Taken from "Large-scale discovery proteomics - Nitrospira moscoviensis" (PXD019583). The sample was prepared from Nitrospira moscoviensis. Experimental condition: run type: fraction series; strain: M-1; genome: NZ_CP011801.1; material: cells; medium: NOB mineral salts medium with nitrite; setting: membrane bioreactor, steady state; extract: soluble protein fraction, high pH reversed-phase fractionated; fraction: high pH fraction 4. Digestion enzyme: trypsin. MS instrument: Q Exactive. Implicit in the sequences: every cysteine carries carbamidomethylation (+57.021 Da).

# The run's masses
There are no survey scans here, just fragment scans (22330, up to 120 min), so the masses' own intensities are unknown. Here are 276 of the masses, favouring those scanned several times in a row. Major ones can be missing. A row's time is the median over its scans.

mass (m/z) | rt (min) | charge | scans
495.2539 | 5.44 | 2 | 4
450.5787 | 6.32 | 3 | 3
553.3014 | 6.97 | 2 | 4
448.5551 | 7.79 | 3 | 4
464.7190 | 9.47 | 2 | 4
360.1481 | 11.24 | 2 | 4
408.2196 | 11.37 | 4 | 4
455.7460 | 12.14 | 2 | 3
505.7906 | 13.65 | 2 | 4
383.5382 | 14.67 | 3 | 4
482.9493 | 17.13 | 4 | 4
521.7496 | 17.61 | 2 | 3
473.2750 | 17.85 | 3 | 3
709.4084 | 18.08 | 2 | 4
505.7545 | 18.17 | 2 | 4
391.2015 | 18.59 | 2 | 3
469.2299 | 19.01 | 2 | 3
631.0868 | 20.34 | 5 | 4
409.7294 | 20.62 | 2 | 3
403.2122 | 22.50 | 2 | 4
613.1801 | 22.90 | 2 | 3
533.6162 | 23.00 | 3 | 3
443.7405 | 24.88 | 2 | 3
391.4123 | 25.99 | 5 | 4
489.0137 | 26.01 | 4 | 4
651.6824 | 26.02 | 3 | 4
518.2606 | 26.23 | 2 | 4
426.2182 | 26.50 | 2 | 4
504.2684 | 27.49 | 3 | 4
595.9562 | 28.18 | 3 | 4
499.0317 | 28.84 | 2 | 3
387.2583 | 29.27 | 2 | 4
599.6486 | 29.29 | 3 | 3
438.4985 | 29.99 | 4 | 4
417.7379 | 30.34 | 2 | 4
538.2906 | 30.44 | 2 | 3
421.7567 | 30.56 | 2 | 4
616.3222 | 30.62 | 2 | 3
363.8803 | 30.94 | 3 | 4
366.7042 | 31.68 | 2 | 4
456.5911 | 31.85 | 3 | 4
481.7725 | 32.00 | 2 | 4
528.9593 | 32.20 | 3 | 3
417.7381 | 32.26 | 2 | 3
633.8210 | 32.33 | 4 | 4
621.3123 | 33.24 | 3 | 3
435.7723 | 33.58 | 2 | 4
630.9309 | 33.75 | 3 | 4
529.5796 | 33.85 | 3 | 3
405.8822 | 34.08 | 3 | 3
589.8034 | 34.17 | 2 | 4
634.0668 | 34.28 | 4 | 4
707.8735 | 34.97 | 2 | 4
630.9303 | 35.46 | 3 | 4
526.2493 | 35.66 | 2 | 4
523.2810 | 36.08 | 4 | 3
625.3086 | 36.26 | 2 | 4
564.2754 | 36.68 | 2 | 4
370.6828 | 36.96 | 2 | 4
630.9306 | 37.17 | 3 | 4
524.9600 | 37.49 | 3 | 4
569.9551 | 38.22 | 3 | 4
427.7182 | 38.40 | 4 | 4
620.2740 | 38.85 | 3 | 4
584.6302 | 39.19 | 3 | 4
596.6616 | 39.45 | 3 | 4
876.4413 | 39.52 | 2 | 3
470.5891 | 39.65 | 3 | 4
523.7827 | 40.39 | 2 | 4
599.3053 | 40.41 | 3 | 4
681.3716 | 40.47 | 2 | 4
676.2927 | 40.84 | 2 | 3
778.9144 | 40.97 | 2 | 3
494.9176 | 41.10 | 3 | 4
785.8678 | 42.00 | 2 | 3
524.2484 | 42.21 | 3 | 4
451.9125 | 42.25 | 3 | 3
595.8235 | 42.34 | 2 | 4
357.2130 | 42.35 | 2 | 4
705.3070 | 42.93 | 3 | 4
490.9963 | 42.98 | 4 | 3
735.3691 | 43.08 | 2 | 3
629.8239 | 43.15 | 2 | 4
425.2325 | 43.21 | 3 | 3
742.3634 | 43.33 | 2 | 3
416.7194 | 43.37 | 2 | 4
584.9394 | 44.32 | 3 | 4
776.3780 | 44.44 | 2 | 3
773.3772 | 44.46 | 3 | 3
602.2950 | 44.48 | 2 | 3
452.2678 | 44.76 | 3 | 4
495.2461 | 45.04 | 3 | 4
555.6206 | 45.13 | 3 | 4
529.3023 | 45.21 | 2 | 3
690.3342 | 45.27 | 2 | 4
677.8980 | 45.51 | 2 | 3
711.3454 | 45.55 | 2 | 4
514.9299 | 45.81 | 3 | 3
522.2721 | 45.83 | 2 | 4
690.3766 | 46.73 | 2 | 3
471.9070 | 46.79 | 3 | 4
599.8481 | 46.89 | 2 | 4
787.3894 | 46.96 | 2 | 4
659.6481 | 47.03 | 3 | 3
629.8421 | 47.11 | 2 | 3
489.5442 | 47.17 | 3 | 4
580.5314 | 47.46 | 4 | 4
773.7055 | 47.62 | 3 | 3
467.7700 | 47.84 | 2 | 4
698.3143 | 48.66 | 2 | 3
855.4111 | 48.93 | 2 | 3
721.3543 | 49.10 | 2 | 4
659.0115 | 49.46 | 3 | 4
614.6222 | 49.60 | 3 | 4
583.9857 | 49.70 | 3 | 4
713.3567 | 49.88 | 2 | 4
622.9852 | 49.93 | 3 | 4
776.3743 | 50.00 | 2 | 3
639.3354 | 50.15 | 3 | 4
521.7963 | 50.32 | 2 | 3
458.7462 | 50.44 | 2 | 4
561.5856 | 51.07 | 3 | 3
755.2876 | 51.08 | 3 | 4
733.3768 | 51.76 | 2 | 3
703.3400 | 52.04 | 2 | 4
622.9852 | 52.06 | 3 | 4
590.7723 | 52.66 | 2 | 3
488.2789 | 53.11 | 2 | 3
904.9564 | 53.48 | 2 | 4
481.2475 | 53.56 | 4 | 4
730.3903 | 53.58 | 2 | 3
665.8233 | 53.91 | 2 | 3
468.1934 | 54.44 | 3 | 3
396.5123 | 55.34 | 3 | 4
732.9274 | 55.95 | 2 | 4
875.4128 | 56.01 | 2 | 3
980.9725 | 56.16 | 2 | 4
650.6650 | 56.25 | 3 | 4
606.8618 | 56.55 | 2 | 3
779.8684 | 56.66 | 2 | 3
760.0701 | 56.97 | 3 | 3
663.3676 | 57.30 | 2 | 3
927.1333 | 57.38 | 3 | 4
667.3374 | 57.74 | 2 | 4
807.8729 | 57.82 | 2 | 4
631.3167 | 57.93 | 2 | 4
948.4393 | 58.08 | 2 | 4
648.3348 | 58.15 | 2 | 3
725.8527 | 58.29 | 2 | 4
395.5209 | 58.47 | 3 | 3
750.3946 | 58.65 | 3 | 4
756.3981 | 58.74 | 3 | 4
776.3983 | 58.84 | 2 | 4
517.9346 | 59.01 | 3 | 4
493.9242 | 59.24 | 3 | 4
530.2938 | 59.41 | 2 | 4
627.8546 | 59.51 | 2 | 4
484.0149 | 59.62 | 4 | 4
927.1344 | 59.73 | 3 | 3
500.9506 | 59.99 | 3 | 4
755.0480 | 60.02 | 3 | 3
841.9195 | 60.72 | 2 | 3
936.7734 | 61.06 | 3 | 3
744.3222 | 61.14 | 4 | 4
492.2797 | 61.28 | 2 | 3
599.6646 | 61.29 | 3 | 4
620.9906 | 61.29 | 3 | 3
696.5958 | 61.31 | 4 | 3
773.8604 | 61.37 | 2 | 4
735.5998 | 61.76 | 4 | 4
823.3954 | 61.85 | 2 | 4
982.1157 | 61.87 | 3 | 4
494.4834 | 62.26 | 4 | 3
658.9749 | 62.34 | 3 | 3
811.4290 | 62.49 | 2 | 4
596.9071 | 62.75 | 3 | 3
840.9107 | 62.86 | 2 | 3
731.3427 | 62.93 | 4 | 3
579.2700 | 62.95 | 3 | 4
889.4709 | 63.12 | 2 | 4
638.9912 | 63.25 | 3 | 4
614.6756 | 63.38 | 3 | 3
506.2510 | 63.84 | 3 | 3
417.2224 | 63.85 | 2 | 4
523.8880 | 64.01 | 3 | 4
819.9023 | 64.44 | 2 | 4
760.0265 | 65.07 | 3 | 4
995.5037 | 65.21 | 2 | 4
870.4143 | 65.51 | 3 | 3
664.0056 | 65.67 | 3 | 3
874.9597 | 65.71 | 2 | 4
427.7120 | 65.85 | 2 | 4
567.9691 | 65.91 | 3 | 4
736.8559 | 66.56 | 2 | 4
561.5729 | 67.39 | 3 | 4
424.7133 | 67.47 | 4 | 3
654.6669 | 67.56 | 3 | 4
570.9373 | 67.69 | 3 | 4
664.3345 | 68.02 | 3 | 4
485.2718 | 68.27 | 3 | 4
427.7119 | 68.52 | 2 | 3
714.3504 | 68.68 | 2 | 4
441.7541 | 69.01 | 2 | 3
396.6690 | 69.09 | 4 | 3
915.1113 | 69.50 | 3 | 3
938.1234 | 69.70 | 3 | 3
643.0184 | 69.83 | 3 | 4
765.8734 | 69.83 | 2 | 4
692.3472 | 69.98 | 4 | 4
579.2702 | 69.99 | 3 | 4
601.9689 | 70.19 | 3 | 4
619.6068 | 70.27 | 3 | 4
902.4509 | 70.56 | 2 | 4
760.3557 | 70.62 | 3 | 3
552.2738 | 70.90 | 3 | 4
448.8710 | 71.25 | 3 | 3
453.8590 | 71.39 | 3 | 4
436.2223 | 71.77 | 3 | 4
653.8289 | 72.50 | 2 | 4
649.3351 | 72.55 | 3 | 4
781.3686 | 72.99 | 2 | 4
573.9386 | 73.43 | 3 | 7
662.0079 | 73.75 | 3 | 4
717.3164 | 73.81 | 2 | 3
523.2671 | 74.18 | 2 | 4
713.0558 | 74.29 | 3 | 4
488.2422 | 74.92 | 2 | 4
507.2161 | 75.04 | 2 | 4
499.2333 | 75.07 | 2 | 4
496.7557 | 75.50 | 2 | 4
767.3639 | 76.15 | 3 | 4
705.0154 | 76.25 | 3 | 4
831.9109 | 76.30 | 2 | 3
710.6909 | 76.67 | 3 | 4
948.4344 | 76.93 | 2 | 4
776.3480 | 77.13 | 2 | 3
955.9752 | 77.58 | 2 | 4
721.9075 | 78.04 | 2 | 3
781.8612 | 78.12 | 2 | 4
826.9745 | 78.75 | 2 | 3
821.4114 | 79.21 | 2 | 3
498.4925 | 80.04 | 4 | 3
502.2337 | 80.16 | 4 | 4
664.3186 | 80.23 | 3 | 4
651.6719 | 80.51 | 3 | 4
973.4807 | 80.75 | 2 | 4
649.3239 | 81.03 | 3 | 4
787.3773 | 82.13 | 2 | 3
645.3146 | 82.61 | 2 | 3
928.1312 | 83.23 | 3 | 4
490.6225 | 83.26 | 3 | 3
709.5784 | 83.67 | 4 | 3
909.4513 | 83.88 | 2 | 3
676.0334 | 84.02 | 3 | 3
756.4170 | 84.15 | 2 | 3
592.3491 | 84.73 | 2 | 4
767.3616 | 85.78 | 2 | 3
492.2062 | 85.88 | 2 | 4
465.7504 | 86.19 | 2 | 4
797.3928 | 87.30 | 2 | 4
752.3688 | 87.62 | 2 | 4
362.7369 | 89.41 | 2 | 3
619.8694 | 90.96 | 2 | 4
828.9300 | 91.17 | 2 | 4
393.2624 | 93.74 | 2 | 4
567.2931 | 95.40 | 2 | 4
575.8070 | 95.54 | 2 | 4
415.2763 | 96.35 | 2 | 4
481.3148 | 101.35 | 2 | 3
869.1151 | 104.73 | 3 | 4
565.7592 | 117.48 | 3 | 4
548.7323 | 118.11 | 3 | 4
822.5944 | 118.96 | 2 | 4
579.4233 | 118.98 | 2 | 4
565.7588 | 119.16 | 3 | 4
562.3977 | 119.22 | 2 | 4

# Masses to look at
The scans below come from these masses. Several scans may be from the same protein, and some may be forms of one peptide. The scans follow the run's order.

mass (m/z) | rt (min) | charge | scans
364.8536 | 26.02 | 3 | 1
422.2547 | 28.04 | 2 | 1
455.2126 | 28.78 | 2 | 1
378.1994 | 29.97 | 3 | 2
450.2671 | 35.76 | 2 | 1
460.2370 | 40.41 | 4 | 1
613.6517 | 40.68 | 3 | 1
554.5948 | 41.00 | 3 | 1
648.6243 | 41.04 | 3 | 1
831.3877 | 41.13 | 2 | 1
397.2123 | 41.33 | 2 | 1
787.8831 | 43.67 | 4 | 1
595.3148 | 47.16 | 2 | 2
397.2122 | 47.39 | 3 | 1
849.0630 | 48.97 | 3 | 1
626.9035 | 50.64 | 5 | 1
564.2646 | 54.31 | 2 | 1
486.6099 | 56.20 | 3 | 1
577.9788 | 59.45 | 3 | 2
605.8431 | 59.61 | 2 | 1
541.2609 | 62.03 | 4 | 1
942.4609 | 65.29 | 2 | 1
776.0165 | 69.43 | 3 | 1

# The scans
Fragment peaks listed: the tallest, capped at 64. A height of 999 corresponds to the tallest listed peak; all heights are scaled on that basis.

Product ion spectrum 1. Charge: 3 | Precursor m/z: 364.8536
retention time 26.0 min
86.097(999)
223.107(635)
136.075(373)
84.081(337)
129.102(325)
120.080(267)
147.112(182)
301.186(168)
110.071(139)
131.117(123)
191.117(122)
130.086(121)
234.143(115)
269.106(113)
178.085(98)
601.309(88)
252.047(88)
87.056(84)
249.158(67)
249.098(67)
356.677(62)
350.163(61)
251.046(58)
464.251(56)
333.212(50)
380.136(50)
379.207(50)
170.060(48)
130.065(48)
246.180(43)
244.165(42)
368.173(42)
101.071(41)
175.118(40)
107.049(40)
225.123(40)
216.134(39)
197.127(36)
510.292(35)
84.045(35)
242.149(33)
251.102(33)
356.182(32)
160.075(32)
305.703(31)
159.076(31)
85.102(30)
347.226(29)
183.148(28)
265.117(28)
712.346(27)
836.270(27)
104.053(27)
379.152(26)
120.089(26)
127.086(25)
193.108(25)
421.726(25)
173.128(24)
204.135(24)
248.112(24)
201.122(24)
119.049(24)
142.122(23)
Peak annotations:
| m/z | ion |
|---|---|
| 147.112 | y1 +K |
| 234.143 | y2 +S |
| 333.212 | y3 +V |
| 464.251 | y4 +M |
| 601.309 | y5 +H |
| 421.726 | y7^2 +LQ |
| 251.102 | b2 +SY |
| 129.102 | y1-18 |
| 130.086 | y1-17 |
| 216.134 | y2-18 |
| 712.346 | y6-17 |
| 356.182 | y6-18^2 |
| 356.677 | y6-17^2 |
| 223.107 | a2 |
| 242.149 | int LQ |
| 269.106 | int HM |
| 368.173 | int HMV |
| 379.207 | int LQH |
| 84.045 | imm. Q-17 |
| 84.081 | imm. K-17 |
| 86.097 | imm. L/I |
| 101.071 | imm. Q |
| 104.053 | imm. M |
| 110.071 | imm. H |
| 136.075 | imm. Y |
Peptide: SYLQHMVSK, secure
Source protein: Probable inorganic carbon transporter subunit DabA (dabA, A0A0K2GK39)

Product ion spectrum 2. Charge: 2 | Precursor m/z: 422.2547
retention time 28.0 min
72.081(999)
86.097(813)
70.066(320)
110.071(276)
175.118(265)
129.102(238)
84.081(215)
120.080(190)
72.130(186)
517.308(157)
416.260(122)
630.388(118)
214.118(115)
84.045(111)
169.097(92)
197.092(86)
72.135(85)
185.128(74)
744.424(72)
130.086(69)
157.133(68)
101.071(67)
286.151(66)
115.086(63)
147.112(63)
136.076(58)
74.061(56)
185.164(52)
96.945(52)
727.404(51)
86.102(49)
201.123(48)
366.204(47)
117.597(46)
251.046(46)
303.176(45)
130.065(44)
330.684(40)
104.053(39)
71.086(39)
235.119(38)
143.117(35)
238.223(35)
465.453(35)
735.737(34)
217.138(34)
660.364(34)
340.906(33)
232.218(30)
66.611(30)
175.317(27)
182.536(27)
Peak annotations:
| m/z | ion |
|---|---|
| 175.118 | y1 +R |
| 303.176 | y2 +Q |
| 416.260 | y3 +I |
| 517.308 | y4 +T |
| 630.388 | y5 +L |
| 744.424 | y6 +N |
| 214.118 | b2 +VN |
| 286.151 | y2-17 |
| 727.404 | y6-17 |
| 197.092 | b2-17 |
| 72.081 | imm. V |
| 74.061 | imm. T |
| 84.045 | imm. Q-17 |
| 86.097 | imm. L/I |
| 101.071 | imm. Q |
Peptide: VNLTIQR, secure
Source protein: Carboxy-terminal-processing protease (ctpA, A0A0K2GG72)

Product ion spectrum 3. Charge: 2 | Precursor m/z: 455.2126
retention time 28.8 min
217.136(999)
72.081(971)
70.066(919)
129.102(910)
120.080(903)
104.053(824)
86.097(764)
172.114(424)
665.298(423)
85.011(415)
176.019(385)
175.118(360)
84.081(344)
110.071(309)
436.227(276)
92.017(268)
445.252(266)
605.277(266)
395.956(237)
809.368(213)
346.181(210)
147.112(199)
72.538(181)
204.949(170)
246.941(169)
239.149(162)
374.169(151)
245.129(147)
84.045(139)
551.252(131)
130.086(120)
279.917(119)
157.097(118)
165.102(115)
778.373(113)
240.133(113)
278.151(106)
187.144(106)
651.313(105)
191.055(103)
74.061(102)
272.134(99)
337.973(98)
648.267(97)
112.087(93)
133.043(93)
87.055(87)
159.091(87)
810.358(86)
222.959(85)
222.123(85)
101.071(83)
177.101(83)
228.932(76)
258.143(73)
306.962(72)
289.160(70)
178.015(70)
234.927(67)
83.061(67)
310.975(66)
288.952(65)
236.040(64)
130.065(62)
Peak annotations:
| m/z | ion |
|---|---|
| 175.118 | y1 +R |
| 289.160 | y2 +N |
| 436.227 | y3 +F |
| 551.252 | y4 +D |
| 665.298 | y5 +N |
| 778.373 | y6 +L |
| 245.129 | b2 +ML |
| 272.134 | y2-17 |
| 648.267 | y5-17 |
| 217.136 | a2 |
| 86.097 | imm. L/I |
| 87.055 | imm. N |
| 104.053 | imm. M |
| 112.087 | imm. R-17 |
| 120.080 | imm. F |
Peptide: MLNDFNR, secure
Source protein: Sec-independent protein translocase protein TatC (tatC, A0A0K2GGI3)

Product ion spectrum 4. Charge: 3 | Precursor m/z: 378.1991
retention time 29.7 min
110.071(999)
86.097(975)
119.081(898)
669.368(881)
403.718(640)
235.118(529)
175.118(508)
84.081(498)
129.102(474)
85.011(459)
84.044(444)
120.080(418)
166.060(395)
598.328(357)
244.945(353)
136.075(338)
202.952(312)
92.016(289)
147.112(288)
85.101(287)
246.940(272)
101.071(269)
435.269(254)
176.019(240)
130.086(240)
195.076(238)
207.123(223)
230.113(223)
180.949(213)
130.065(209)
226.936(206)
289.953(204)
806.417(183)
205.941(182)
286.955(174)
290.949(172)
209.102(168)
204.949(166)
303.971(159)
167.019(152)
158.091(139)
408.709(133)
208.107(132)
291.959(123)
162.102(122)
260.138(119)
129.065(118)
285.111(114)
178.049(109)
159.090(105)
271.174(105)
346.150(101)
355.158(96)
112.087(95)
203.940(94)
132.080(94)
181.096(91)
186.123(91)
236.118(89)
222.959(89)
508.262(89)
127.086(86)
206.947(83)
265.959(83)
Peak annotations:
| m/z | ion |
|---|---|
| 175.118 | y1 +R |
| 435.269 | y3 +FL |
| 598.328 | y4 +Y |
| 669.368 | y5 +A |
| 806.417 | y6 +H |
| 403.718 | y6^2 |
| 230.113 | b2 +TQ |
| 158.091 | y1-17 |
| 271.174 | y2-17 |
| 84.044 | imm. Q-17 |
| 86.097 | imm. L/I |
| 101.071 | imm. Q |
| 110.071 | imm. H |
| 112.087 | imm. R-17 |
| 120.080 | imm. F |
| 136.075 | imm. Y |
Peptide: TQPHAYFLR, secure
Source protein: Probable inorganic carbon transporter subunit DabA (dabA, A0A0K2GK39)

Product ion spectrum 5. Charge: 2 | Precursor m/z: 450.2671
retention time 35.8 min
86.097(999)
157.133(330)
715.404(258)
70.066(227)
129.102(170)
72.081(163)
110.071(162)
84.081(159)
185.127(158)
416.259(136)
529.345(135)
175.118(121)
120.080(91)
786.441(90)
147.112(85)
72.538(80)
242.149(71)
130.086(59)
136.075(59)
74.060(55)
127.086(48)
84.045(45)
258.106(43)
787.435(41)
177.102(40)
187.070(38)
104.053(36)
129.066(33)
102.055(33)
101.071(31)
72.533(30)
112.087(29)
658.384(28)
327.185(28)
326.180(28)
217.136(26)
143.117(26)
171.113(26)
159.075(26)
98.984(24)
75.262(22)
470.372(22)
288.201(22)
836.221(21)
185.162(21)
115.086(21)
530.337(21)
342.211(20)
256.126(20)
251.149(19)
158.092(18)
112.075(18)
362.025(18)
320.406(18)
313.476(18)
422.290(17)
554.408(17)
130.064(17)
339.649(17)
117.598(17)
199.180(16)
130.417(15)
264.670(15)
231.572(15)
Peak annotations:
| m/z | ion |
|---|---|
| 175.118 | y1 +R |
| 288.201 | y2 +L |
| 416.259 | y4 +GA |
| 529.345 | y5 +I |
| 658.384 | y6 +E |
| 715.404 | y7 +G |
| 786.441 | y8 +A |
| 185.127 | b2 +LA |
| 242.149 | b3 +G |
| 158.092 | y1-17 |
| 342.211 | y3-17 |
| 157.133 | a2 |
| 101.071 | int AG-28 |
| 129.066 | int AG |
| 143.117 | int IG-28 |
| 159.075 | int GE-28 |
| 171.113 | int IG |
| 187.070 | int GE |
| 258.106 | int AGE |
| 84.045 | imm. E-18 |
| 86.097 | imm. L/I |
| 102.055 | imm. E |
| 112.087 | imm. R-17 |
Peptide: LAGEIGALR, secure
Source protein: Glutamate 5-kinase (proB, A0A0K2G8X7)

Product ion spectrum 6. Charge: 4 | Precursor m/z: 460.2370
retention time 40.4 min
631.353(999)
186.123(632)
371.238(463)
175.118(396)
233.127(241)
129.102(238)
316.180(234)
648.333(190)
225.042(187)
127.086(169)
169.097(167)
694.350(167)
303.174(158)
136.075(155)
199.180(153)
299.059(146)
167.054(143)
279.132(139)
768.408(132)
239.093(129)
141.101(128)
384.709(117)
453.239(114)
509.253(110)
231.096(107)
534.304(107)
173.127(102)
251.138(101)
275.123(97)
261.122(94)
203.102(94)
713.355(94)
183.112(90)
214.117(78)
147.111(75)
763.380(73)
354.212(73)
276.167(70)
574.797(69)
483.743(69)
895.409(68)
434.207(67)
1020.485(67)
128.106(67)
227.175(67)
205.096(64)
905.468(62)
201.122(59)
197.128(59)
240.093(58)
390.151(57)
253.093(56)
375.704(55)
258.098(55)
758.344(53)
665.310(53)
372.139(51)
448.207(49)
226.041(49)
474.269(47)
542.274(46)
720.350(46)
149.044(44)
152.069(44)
Peak annotations:
| m/z | ion |
|---|---|
| 175.118 | y1 +R |
| 371.238 | y3 +PV |
| 186.123 | y3^2 |
| 534.304 | y4 +Y |
| 631.353 | y5 +P |
| 316.180 | y5^2 |
| 768.408 | y6 +H |
| 384.709 | y6^2 |
| 905.468 | y7 +H |
| 453.239 | y7^2 |
| 1020.485 | y8 +D |
| 574.797 | y9^2 +K |
| 648.333 | y10^2 +F |
| 763.380 | y12^2 +TE |
| 509.253 | y12^3 |
| 542.274 | y13^3 +V |
| 214.117 | b2 +NV |
| 354.212 | y3-17 |
| 173.127 | int VT-28 |
| 183.112 | int VT-18 |
| 197.128 | int PV |
| 201.122 | int VT |
| 203.102 | int TE-28 |
| 231.096 | int TE |
| 233.127 | int PY-28 |
| 253.093 | int DH |
| 261.122 | int PY |
| 275.123 | int HH |
| 276.167 | int FK |
| 390.151 | int DHH |
| 136.075 | imm. Y |
Peptide: NVVTEFKDHHPYPVR, secure
Source protein: Glycosyltransferase 2-like domain-containing protein (NITMOv2_3506, A0A0K2GG16)

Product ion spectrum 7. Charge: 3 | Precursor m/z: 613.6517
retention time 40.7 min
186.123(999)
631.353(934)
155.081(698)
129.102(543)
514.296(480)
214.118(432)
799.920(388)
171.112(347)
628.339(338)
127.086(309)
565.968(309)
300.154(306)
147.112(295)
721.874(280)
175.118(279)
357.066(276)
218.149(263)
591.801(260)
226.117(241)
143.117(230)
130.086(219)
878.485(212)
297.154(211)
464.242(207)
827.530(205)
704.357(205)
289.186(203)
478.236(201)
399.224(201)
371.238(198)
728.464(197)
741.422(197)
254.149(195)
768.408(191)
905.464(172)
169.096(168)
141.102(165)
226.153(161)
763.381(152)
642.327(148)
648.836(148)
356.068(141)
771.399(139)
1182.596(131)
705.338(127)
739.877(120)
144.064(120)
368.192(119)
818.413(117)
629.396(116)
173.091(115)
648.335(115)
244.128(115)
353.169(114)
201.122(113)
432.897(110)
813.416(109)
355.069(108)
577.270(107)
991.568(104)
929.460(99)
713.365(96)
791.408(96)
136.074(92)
Peak annotations:
| m/z | ion |
|---|---|
| 175.118 | y1 +R |
| 371.238 | y3 +PV |
| 186.123 | y3^2 |
| 631.353 | y5 +PY |
| 768.408 | y6 +H |
| 905.464 | y7 +H |
| 648.335 | y10^2 +FKD |
| 763.381 | y12^2 +TE |
| 214.118 | b2 +NV |
| 136.074 | imm. Y |
| 648.836 | y10^2 M+1 |
Peptide: NVVTEFKDHHPYPVR with an M+1 precursor, probable
Source protein: Glycosyltransferase 2-like domain-containing protein (NITMOv2_3506, A0A0K2GG16)

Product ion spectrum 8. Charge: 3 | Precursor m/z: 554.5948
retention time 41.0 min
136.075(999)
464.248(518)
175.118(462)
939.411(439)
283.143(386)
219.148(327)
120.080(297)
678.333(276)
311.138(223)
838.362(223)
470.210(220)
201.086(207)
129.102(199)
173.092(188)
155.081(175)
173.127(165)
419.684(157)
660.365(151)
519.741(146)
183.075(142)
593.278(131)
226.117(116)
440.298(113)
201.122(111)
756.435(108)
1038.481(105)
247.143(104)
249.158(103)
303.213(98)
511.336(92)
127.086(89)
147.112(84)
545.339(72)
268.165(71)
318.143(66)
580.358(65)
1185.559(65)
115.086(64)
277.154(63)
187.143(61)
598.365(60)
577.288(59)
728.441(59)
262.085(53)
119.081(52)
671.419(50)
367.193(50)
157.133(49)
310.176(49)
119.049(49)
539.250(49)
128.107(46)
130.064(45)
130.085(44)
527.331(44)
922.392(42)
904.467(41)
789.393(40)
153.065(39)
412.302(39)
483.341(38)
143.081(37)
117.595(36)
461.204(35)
Peak annotations:
| m/z | ion |
|---|---|
| 175.118 | y1 +R |
| 303.213 | y2 +K |
| 577.288 | y4 +NC |
| 678.333 | y5 +T |
| 838.362 | y6 +C |
| 419.684 | y6^2 |
| 939.411 | y7 +T |
| 470.210 | y7^2 |
| 1038.481 | y8 +V |
| 519.741 | y8^2 |
| 1185.559 | y9 +F |
| 593.278 | y9^2 |
| 201.086 | b2 +EA |
| 922.392 | y7-17 |
| 461.204 | y7-18^2 |
| 183.075 | b2-18 |
| 173.092 | a2 |
| 173.127 | int VT-28 |
| 201.122 | int VT |
| 219.148 | int FV-28 |
| 247.143 | int FV |
| 249.158 | int IY-28 |
| 262.085 | int TC |
| 277.154 | int IY |
| 283.143 | int YF-28 |
| 311.138 | int YF |
| 120.080 | imm. F |
| 136.075 | imm. Y |
Peptide: EAIYFVTCTNCKR, secure
Source protein: Uncharacterized protein (NITMOv2_0686, A0A0K2G937)
Further peaks fit a co-eluting peptide: RGLIASTGPQVDPGYK/3 at m/z 553.63, with y1 147.112, y2 310.176, y3 367.193, b4 440.298, y4 464.248, b5 511.336, b6 598.365, b8 756.435

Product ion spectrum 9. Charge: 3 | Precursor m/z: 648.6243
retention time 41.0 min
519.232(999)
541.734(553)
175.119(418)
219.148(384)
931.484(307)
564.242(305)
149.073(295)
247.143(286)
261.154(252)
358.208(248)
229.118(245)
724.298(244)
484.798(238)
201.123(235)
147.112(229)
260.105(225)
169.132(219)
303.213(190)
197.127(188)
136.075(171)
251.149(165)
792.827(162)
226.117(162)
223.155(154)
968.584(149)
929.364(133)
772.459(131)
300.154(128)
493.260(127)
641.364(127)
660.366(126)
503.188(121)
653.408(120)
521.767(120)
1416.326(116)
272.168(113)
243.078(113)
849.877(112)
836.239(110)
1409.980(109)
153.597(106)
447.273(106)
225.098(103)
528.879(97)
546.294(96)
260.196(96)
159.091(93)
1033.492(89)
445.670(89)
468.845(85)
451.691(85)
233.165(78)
Peak annotations:
| m/z | ion |
|---|---|
| 175.119 | y1 +R |
| 519.232 | y4 +PSC |
| 541.734 | y8^2 |
| 724.298 | y11^2 +SYD |
| 792.827 | y12^2 +H |
| 247.143 | b2 +VF |
| 451.691 | y7-17^2 |
| 219.148 | a2 |
| 503.188 | int HSYD |
| 564.242 | int DYRE |
| 136.075 | imm. Y |
Peptide: VFLHSYDYREDPSCR, probable
Source protein: Probable inorganic carbon transporter subunit DabA (dabA, A0A0K2GK39)

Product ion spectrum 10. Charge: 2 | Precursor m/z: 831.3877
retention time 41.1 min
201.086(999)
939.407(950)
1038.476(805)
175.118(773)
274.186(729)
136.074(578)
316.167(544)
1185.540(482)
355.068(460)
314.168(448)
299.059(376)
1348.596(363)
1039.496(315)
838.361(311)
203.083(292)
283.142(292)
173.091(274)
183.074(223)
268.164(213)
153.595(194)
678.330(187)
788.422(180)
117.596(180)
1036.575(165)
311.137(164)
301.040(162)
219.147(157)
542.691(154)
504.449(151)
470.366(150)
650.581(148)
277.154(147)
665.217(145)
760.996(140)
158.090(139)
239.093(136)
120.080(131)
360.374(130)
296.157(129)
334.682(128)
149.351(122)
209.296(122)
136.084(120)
Same neutral mass as scan 8, in a different charge state and at about the same time. Recurring here: that scan's b2, y1, y5, y6, y7, y8 and y9.
Peak annotations:
| m/z | ion |
|---|---|
| 175.118 | y1 +R |
| 678.330 | y5 |
| 838.361 | y6 +C |
| 939.407 | y7 +T |
| 1038.476 | y8 +V |
| 1185.540 | y9 +F |
| 1348.596 | y10 +Y |
| 201.086 | b2 +EA |
| 314.168 | b3 +I |
| 158.090 | y1-17 |
| 183.074 | b2-18 |
| 296.157 | b3-18 |
| 173.091 | a2 |
| 277.154 | int IY |
| 283.142 | int YF-28 |
| 311.137 | int YF |
| 120.080 | imm. F |
| 136.074 | imm. Y |
Peptide: EAIYFVTCTNCKR, secure
Source protein: Uncharacterized protein (NITMOv2_0686, A0A0K2G937)

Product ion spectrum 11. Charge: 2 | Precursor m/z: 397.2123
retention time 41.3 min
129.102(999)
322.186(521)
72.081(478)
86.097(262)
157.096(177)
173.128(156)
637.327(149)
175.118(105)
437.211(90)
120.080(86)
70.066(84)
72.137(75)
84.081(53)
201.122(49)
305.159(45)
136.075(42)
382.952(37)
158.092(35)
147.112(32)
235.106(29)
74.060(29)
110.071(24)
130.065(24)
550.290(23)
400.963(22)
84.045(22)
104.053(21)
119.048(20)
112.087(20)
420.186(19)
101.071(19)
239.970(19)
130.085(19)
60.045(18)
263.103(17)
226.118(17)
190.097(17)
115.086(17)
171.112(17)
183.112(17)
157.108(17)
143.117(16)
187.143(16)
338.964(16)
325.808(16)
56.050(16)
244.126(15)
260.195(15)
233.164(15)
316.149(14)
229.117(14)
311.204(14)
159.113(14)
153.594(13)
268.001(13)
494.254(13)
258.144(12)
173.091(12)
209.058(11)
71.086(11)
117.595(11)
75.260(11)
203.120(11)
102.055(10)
Peak annotations:
| m/z | ion |
|---|---|
| 175.118 | y1 +R |
| 322.186 | y2 +F |
| 437.211 | y3 +D |
| 550.290 | y4 +L |
| 637.327 | y5 +S |
| 157.096 | b2 +GV |
| 244.126 | b3 +S |
| 157.108 | y1-18 |
| 158.092 | y1-17 |
| 305.159 | y2-17 |
| 420.186 | y3-17 |
| 226.118 | b3-18 |
| 129.102 | a2 |
| 173.128 | int SL-28 |
| 183.112 | int SL-18 |
| 201.122 | int SL |
| 229.117 | int LD |
| 235.106 | int DF-28 |
| 263.103 | int DF |
| 316.149 | int SLD |
| 60.045 | imm. S |
| 72.081 | imm. V |
| 86.097 | imm. L/I |
| 112.087 | imm. R-17 |
| 120.080 | imm. F |
Peptide: GVSLDFR, secure
Source protein: Uncharacterized protein (NITMOv2_0686, A0A0K2G937)

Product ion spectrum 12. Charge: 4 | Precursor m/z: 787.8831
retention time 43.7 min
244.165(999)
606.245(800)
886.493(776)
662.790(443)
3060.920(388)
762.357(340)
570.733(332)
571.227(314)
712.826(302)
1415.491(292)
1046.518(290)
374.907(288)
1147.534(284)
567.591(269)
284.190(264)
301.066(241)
Peak annotations:
| m/z | ion |
|---|---|
| 886.493 | y9 |
| 570.733 | b9^2 |
| 606.245 | b10^2 +A |
| 662.790 | b11^2 +I |
Peptide: QRDEAQCDHAIVVAPAFDHTPGKDSALAK with an M+1 precursor, uncertain
Source protein: Uncharacterized protein (NITMOv2_1725, A0A0K2GB22), if the peptide is right

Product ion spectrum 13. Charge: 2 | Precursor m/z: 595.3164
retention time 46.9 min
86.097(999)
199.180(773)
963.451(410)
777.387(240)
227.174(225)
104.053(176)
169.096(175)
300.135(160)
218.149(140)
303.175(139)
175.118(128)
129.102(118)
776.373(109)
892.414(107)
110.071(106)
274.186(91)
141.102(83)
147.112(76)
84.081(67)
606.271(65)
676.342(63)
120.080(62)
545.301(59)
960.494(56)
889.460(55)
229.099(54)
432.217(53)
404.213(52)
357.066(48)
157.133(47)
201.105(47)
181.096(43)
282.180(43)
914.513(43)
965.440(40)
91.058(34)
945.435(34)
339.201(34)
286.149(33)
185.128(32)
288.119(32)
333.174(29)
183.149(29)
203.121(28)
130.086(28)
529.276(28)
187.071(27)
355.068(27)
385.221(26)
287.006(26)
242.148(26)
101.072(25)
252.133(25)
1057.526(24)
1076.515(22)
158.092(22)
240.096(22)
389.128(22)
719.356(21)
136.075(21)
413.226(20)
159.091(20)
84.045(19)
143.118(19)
Peak annotations:
| m/z | ion |
|---|---|
| 175.118 | y1 +R |
| 303.175 | y2 +Q |
| 432.217 | y3 +E |
| 545.301 | y4 +I |
| 676.342 | y5 +M |
| 777.387 | y6 +T |
| 892.414 | y7 +D |
| 963.451 | y8 +A |
| 227.174 | b2 +LI |
| 158.092 | y1-17 |
| 286.149 | y2-17 |
| 945.435 | y8-18 |
| 199.180 | a2 |
| 157.133 | int IA-28 |
| 185.128 | int IA |
| 187.071 | int AD |
| 288.119 | int ADT |
| 84.045 | imm. E-18 |
| 86.097 | imm. L/I |
| 101.072 | imm. Q |
| 104.053 | imm. M |
Peptide: LIADTMIEQR, secure
Source protein: Lipoprotein (NITMOv2_0584, A0A0K2G7W4)
Further peaks fit a co-eluting peptide: MPALGLSDADAK/2 at m/z 594.80, with y1 147.112, y2 218.149, b2 229.099, b3 300.135, y3 333.174, y4 404.213, y6 606.271, y7 719.356, y8 776.373, y9 889.460, y10 960.494

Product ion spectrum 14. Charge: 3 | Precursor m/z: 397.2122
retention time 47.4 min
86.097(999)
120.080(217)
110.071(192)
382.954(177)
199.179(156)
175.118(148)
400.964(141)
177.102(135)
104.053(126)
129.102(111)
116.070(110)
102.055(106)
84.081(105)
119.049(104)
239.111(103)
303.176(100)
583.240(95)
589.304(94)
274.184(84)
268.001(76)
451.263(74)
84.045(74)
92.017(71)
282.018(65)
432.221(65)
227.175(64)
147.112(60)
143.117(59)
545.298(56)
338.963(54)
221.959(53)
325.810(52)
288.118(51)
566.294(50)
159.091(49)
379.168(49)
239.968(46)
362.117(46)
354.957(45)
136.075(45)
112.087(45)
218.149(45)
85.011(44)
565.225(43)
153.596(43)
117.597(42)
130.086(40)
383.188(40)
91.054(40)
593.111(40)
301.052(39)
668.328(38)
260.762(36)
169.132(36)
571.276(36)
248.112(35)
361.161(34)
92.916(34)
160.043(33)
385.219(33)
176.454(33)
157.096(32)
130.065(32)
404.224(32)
The same neutral mass as scan 13, in a different charge state and at about the same time. The peaks in common include scan 13's b2, y1, y2, y3 and y4.
Peak annotations:
| m/z | ion |
|---|---|
| 175.118 | y1 +R |
| 303.176 | y2 +Q |
| 432.221 | y3 +E |
| 545.298 | y4 +I |
| 227.175 | b2 +LI |
| 199.179 | a2 |
| 288.118 | int ADT |
| 84.045 | imm. E-18 |
| 86.097 | imm. L/I |
| 102.055 | imm. E |
| 104.053 | imm. M |
| 112.087 | imm. R-17 |
Peptide: LIADTMIEQR, secure
Source protein: Lipoprotein (NITMOv2_0584, A0A0K2G7W4)

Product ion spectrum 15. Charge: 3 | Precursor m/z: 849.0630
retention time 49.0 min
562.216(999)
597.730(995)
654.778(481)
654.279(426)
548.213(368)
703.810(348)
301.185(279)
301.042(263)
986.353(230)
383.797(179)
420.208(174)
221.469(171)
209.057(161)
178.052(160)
Peak annotations:
| m/z | ion |
|---|---|
| 301.185 | y3 +PGK |
| 986.353 | b8 |
| 562.216 | b9^2 +H |
| 597.730 | b10^2 +A |
| 654.279 | b11^2 +I |
| 703.810 | b12^2 +V |
| 654.778 | b11^2 M+1 |
Peptide: (-17.03)-QRDEAQCDHAIVVAPAFDHTPGK, probable
Source protein: Uncharacterized protein (NITMOv2_1725, A0A0K2GB22)

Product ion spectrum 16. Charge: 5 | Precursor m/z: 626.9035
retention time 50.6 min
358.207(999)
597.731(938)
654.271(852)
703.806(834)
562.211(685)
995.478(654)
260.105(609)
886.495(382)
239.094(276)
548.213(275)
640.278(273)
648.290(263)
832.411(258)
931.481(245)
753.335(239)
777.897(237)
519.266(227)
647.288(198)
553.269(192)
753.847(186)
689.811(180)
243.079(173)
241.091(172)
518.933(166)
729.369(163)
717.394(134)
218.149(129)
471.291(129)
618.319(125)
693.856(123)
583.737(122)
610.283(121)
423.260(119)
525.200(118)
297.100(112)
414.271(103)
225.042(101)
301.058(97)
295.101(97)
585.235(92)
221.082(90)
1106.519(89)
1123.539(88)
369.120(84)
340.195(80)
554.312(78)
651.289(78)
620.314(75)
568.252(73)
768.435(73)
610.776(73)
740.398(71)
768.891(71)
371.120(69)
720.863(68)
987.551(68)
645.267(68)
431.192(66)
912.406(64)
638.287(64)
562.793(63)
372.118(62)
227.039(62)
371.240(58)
Relative to scan 15, the neutral mass is about 585.31 Da heavier. Shared peaks include scan 15's b9^2, b10^2, b11^2 and b12^2. Shifted by that mass: scan 15's y3 to 886.495 (y9 here).
Peak annotations:
| m/z | ion |
|---|---|
| 218.149 | y2 +AK |
| 886.495 | y9 |
| 987.551 | y10 +T |
| 620.314 | y12^2 +DH |
| 693.856 | y13^2 +F |
| 729.369 | y14^2 +A |
| 777.897 | y15^2 +P |
| 518.933 | y15^3 |
| 562.211 | b9^2 |
| 597.731 | b10^2 +A |
| 654.271 | b11^2 +I |
| 703.806 | b12^2 +V |
| 753.335 | b13^2 +V |
| 471.291 | y5-18 |
| 720.863 | y14-17^2 |
| 768.891 | y15-18^2 |
| 645.267 | b11-18^2 |
| 431.192 | int PAFD |
| 568.252 | int PAFDH |
| 519.266 | y15^3 M+1 |
Peptide: (-17.03)-QRDEAQCDHAIVVAPAFDHTPGKDSALAK, probable
Source protein: Uncharacterized protein (NITMOv2_1725, A0A0K2GB22)

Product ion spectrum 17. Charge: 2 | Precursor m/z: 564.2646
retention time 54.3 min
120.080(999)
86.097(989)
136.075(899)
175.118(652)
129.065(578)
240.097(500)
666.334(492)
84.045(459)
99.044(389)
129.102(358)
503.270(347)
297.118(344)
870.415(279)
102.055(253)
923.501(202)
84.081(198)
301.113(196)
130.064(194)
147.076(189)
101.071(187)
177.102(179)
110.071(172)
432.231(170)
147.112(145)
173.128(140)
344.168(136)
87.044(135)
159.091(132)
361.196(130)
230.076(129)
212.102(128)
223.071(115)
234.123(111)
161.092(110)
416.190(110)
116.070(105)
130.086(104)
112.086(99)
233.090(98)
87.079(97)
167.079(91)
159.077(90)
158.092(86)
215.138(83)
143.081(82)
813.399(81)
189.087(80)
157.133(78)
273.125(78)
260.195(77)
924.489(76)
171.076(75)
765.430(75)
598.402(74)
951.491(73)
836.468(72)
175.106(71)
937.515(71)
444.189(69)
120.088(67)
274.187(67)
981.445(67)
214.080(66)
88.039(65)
Peak annotations:
| m/z | ion |
|---|---|
| 175.118 | y1 +R |
| 361.196 | y2 +W |
| 432.231 | y3 +A |
| 503.270 | y4 +A |
| 666.334 | y5 +Y |
| 813.399 | y6 +F |
| 870.415 | y7 +G |
| 158.092 | y1-17 |
| 344.168 | y2-17 |
| 981.445 | y8-17 |
| 240.097 | b2-18 |
| 297.118 | b3-18 |
| 444.189 | b4-18 |
| 102.055 | a1 |
| 143.081 | int AA |
| 84.045 | imm. E-18 |
| 101.071 | imm. Q |
| 112.086 | imm. R-17 |
| 120.080 | imm. F |
| 136.075 | imm. Y |
| 159.091 | imm. W |
Peptide: EQGFYAAWR, secure
Source protein: Probable inorganic carbon transporter subunit DabA (dabA, A0A0K2GK39)

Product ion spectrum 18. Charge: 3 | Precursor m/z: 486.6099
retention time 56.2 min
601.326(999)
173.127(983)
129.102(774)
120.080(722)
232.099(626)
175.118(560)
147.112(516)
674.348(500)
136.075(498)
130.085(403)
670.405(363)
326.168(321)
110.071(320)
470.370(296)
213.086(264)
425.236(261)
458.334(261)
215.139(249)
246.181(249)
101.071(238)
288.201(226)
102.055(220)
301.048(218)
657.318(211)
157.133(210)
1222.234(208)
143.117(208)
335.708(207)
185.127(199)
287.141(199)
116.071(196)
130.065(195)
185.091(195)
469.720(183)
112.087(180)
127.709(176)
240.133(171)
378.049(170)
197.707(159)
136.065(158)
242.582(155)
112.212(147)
Peak annotations:
| m/z | ion |
|---|---|
| 147.112 | y1 +K |
| 246.181 | y2 +V |
| 173.127 | y3^2 +V |
| 458.334 | y4 +I |
| 670.405 | y6 +PD |
| 335.708 | y6^2 |
| 129.102 | y1-18 |
| 130.085 | y1-17 |
| 326.168 | int PDI |
| 425.236 | int PDIV |
| 101.071 | imm. Q |
Peptide: SIQSTGITPDIVVK, probable
Source protein: Carboxy-terminal-processing protease (ctpA, A0A0K2GG72)

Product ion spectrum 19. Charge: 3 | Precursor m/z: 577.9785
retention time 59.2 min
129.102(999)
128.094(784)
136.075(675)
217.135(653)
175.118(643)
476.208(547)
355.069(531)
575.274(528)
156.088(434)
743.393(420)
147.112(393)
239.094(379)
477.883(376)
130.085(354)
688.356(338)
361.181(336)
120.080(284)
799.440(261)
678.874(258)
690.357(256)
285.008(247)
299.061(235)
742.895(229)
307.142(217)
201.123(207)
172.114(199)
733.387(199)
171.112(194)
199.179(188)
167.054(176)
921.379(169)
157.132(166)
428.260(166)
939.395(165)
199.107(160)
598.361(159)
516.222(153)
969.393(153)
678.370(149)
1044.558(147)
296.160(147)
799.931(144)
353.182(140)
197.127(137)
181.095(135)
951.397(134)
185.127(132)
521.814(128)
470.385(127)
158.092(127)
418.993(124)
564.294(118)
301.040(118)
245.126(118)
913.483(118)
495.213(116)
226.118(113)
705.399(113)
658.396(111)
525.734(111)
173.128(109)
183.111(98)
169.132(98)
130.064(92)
Peak annotations:
| m/z | ion |
|---|---|
| 175.118 | y1 +R |
| 361.181 | y3 +GE |
| 181.095 | y3^2 |
| 476.208 | y4 +N(+0.98) |
| 575.274 | y5 +V |
| 688.356 | y6 +I |
| 733.387 | b7 |
| 1044.558 | b10 +PTL |
| 158.092 | y1-17 |
| 199.107 | b4-17^2 |
| 913.483 | b9-18 |
| 136.075 | imm. Y |
Peptide: KVGEYGVPTLIVN(+0.98)GER, probable
Source protein: Glutamate 5-kinase (proB, A0A0K2G8X7)

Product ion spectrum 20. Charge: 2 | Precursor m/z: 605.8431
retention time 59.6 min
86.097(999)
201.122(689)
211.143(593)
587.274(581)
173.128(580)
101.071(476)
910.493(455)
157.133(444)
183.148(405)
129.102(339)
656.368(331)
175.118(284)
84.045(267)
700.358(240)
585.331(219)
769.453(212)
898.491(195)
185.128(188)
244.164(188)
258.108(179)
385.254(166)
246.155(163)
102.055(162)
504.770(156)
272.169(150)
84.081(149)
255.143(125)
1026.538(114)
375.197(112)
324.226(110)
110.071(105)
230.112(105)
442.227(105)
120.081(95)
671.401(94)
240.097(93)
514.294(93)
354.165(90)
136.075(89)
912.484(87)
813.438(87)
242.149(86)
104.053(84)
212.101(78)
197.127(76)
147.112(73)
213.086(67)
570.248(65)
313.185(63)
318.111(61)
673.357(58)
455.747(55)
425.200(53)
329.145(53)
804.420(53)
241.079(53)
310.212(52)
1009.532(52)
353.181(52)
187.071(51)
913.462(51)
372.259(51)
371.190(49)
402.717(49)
Peak annotations:
| m/z | ion |
|---|---|
| 175.118 | y1 +R |
| 272.169 | y2 +P |
| 385.254 | y3 +L |
| 514.294 | y4 +E |
| 585.331 | y5 +A |
| 656.368 | y6 +A |
| 769.453 | y7 +L |
| 898.491 | y8 +E |
| 185.128 | b2 +AI |
| 313.185 | b3 +Q |
| 442.227 | b4 +E |
| 255.143 | y2-17 |
| 1009.532 | y9-17 |
| 504.770 | y9-18^2 |
| 425.200 | b4-17 |
| 157.133 | a2 |
| 353.181 | int IQE-18 |
| 371.190 | int IQE |
| 84.045 | imm. E-18 |
| 86.097 | imm. L/I |
| 101.071 | imm. Q |
| 102.055 | imm. E |
Peptide: AIQELAAELPR, secure
Source protein: Lon protease (lon, A0A0K2GCP9)
Further peaks fit a co-eluting peptide: SIVPIIPDEAR/2 at m/z 605.34, with b2 201.122, y2 246.155, y3 375.197, y5 587.274, y6 700.358, y7 813.438, y8 910.493

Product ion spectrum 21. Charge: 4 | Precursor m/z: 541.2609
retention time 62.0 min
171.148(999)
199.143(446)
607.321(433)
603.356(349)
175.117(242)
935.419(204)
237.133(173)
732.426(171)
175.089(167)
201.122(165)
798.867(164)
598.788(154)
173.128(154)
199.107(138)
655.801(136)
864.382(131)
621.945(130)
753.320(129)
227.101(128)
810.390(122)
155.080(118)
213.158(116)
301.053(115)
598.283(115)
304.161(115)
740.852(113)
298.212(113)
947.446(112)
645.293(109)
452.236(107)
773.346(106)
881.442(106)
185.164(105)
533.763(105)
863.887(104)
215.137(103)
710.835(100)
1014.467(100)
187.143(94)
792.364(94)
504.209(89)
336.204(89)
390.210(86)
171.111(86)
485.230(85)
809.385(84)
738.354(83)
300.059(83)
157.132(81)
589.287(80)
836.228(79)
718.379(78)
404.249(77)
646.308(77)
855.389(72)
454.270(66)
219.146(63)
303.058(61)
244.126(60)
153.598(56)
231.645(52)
Peak annotations:
| m/z | ion |
|---|---|
| 175.117 | y1 +R |
| 304.161 | y2 +E |
| 452.236 | y7^2 |
| 533.763 | y8^2 +Y |
| 598.283 | y9^2 +E |
| 655.801 | y10^2 +D |
| 740.852 | y12^2 +GL |
| 863.887 | y14^2 +MD |
| 621.945 | y15^3 +H |
| 199.143 | b2 +VV |
| 298.212 | b3 +V |
| 738.354 | b7 |
| 645.293 | y5-17 |
| 773.346 | y6-17 |
| 589.287 | y9-18^2 |
| 171.148 | a2 |
| 336.204 | int VVH |
| 598.788 | y9^2 M+1 |
| 864.382 | y14^2 M+1 |
Peptide: VVVHMDGLDEYLQSDRER with an M+1 precursor, secure
Source protein: Uncharacterized protein (NITMOv2_1725, A0A0K2GB22)

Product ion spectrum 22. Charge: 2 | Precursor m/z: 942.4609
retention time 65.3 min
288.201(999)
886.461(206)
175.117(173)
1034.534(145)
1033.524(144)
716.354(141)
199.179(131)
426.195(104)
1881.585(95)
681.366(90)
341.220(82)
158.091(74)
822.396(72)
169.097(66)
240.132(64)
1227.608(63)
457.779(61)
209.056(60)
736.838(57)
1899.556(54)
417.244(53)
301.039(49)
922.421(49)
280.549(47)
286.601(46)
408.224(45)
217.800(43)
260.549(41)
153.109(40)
Peak annotations:
| m/z | ion |
|---|---|
| 175.117 | y1 +R |
| 288.201 | y2 +L |
| 417.244 | y3 +E |
| 716.354 | y6 +SPD |
| 886.461 | y8 +GI |
| 1033.524 | y9 +F |
| 1227.608 | y11 +GH |
| 341.220 | b3 +LIN |
| 158.091 | y1-17 |
| 199.179 | a2 |
| 1034.534 | y9 M+1 |
Peptide: LINAEDGHFGISPDELR with an M+1 precursor, probable; LIN(+0.98)AEDGHFGISPDELR, outside chance
Source protein: Uncharacterized protein (NITMOv2_1725, A0A0K2GB22)

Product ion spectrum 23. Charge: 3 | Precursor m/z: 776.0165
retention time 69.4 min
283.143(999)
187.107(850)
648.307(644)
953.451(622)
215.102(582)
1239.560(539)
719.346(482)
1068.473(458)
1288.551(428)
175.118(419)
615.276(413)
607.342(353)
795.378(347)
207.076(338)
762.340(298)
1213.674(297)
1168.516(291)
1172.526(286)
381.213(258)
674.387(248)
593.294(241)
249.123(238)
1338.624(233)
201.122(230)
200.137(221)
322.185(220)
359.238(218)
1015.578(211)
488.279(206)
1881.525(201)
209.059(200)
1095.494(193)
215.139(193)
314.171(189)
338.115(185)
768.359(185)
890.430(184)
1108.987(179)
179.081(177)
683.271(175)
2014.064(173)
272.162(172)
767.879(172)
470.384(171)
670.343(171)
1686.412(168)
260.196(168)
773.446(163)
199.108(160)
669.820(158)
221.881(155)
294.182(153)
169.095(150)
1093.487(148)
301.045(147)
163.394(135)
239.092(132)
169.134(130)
Peak annotations:
| m/z | ion |
|---|---|
| 175.118 | y1 +R |
| 359.238 | y3 +LA |
| 488.279 | y4 +E |
| 648.307 | y5 +C |
| 795.378 | y6 +F |
| 953.451 | y8 +GT |
| 1068.473 | y9 +D |
| 1288.551 | y11 +GY |
| 683.271 | b5 |
| 1095.494 | b9 |
| 283.143 | a2 |
| 314.171 | int ELA |
Peptide: YFENEKNIGYDGTFCELAR, secure
Source protein: Glycosyltransferase 2-like domain-containing protein (NITMOv2_3506, A0A0K2GG16)

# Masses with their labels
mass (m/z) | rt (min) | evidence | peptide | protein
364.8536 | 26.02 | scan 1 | SYLQHMVSK | dabA
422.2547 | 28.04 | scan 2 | VNLTIQR | ctpA
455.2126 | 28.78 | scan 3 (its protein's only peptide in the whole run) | MLNDFNR | tatC (rests on one peptide)
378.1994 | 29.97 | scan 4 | TQPHAYFLR | dabA
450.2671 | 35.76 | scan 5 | LAGEIGALR | proB
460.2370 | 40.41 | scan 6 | NVVTEFKDHHPYPVR | Glycosyltransferase 2-like domain-containing protein (A0A0K2GG16)
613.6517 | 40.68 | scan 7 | NVVTEFKDHHPYPVR with an M+1 precursor | Glycosyltransferase 2-like domain-containing protein (A0A0K2GG16)
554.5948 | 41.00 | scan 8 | EAIYFVTCTNCKR | Uncharacterized protein (A0A0K2G937)
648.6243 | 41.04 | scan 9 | VFLHSYDYREDPSCR | dabA
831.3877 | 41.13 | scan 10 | EAIYFVTCTNCKR | Uncharacterized protein (A0A0K2G937)
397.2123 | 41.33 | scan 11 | GVSLDFR | Uncharacterized protein (A0A0K2G937)
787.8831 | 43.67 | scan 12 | QRDEAQCDHAIVVAPAFDHTPGKDSALAK with an M+1 precursor (uncertain) | Uncharacterized protein (A0A0K2GB22), if the peptide is right
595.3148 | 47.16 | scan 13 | LIADTMIEQR | Lipoprotein (A0A0K2G7W4)
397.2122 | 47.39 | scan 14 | LIADTMIEQR | Lipoprotein (A0A0K2G7W4)
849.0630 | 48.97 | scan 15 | (-17.03)-QRDEAQCDHAIVVAPAFDHTPGK | Uncharacterized protein (A0A0K2GB22)
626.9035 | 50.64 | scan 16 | (-17.03)-QRDEAQCDHAIVVAPAFDHTPGKDSALAK | Uncharacterized protein (A0A0K2GB22)
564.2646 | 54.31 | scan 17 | EQGFYAAWR | dabA
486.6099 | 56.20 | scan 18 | SIQSTGITPDIVVK | ctpA
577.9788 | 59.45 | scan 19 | KVGEYGVPTLIVN(+0.98)GER | proB
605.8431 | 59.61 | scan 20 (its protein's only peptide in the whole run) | AIQELAAELPR | lon (rests on one peptide)
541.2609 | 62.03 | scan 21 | VVVHMDGLDEYLQSDRER with an M+1 precursor | Uncharacterized protein (A0A0K2GB22)
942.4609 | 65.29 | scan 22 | LINAEDGHFGISPDELR with an M+1 precursor | Uncharacterized protein (A0A0K2GB22)
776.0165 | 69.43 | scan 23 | YFENEKNIGYDGTFCELAR | Glycosyltransferase 2-like domain-containing protein (A0A0K2GG16)

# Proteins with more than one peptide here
- Scans 1, 4, 9 and 17: 4 peptides of Probable inorganic carbon transporter subunit DabA (dabA, A0A0K2GK39). These scans cover residues 220-228, 347-355, 553-561 and 926-940 of its 1079 residues.
- Scans 2 and 18: 2 peptides of Carboxy-terminal-processing protease (ctpA, A0A0K2GG72). These scans cover residues 165-171 and 350-363 of its 442 residues.
- Scans 5 and 19: 2 peptides of Glutamate 5-kinase (proB, A0A0K2G8X7). These scans cover residues 36-44 and 228-243 of its 373 residues.
- Scans 6, 7 and 23: 2 peptides of Glycosyltransferase 2-like domain-containing protein (NITMOv2_3506, A0A0K2GG16). These scans cover residues 52-85 of its 341 residues.
- Scans 8, 10 and 11: 2 peptides of Uncharacterized protein (NITMOv2_0686, A0A0K2G937). These scans cover residues 101-107 and 114-126 of its 138 residues.
- Scans 15, 16, 21 and 22: 4 peptides of Uncharacterized protein (NITMOv2_1725, A0A0K2GB22). These scans cover residues 332-348, 357-374 and 660-688 of its 851 residues. Scan 12 may belong here too.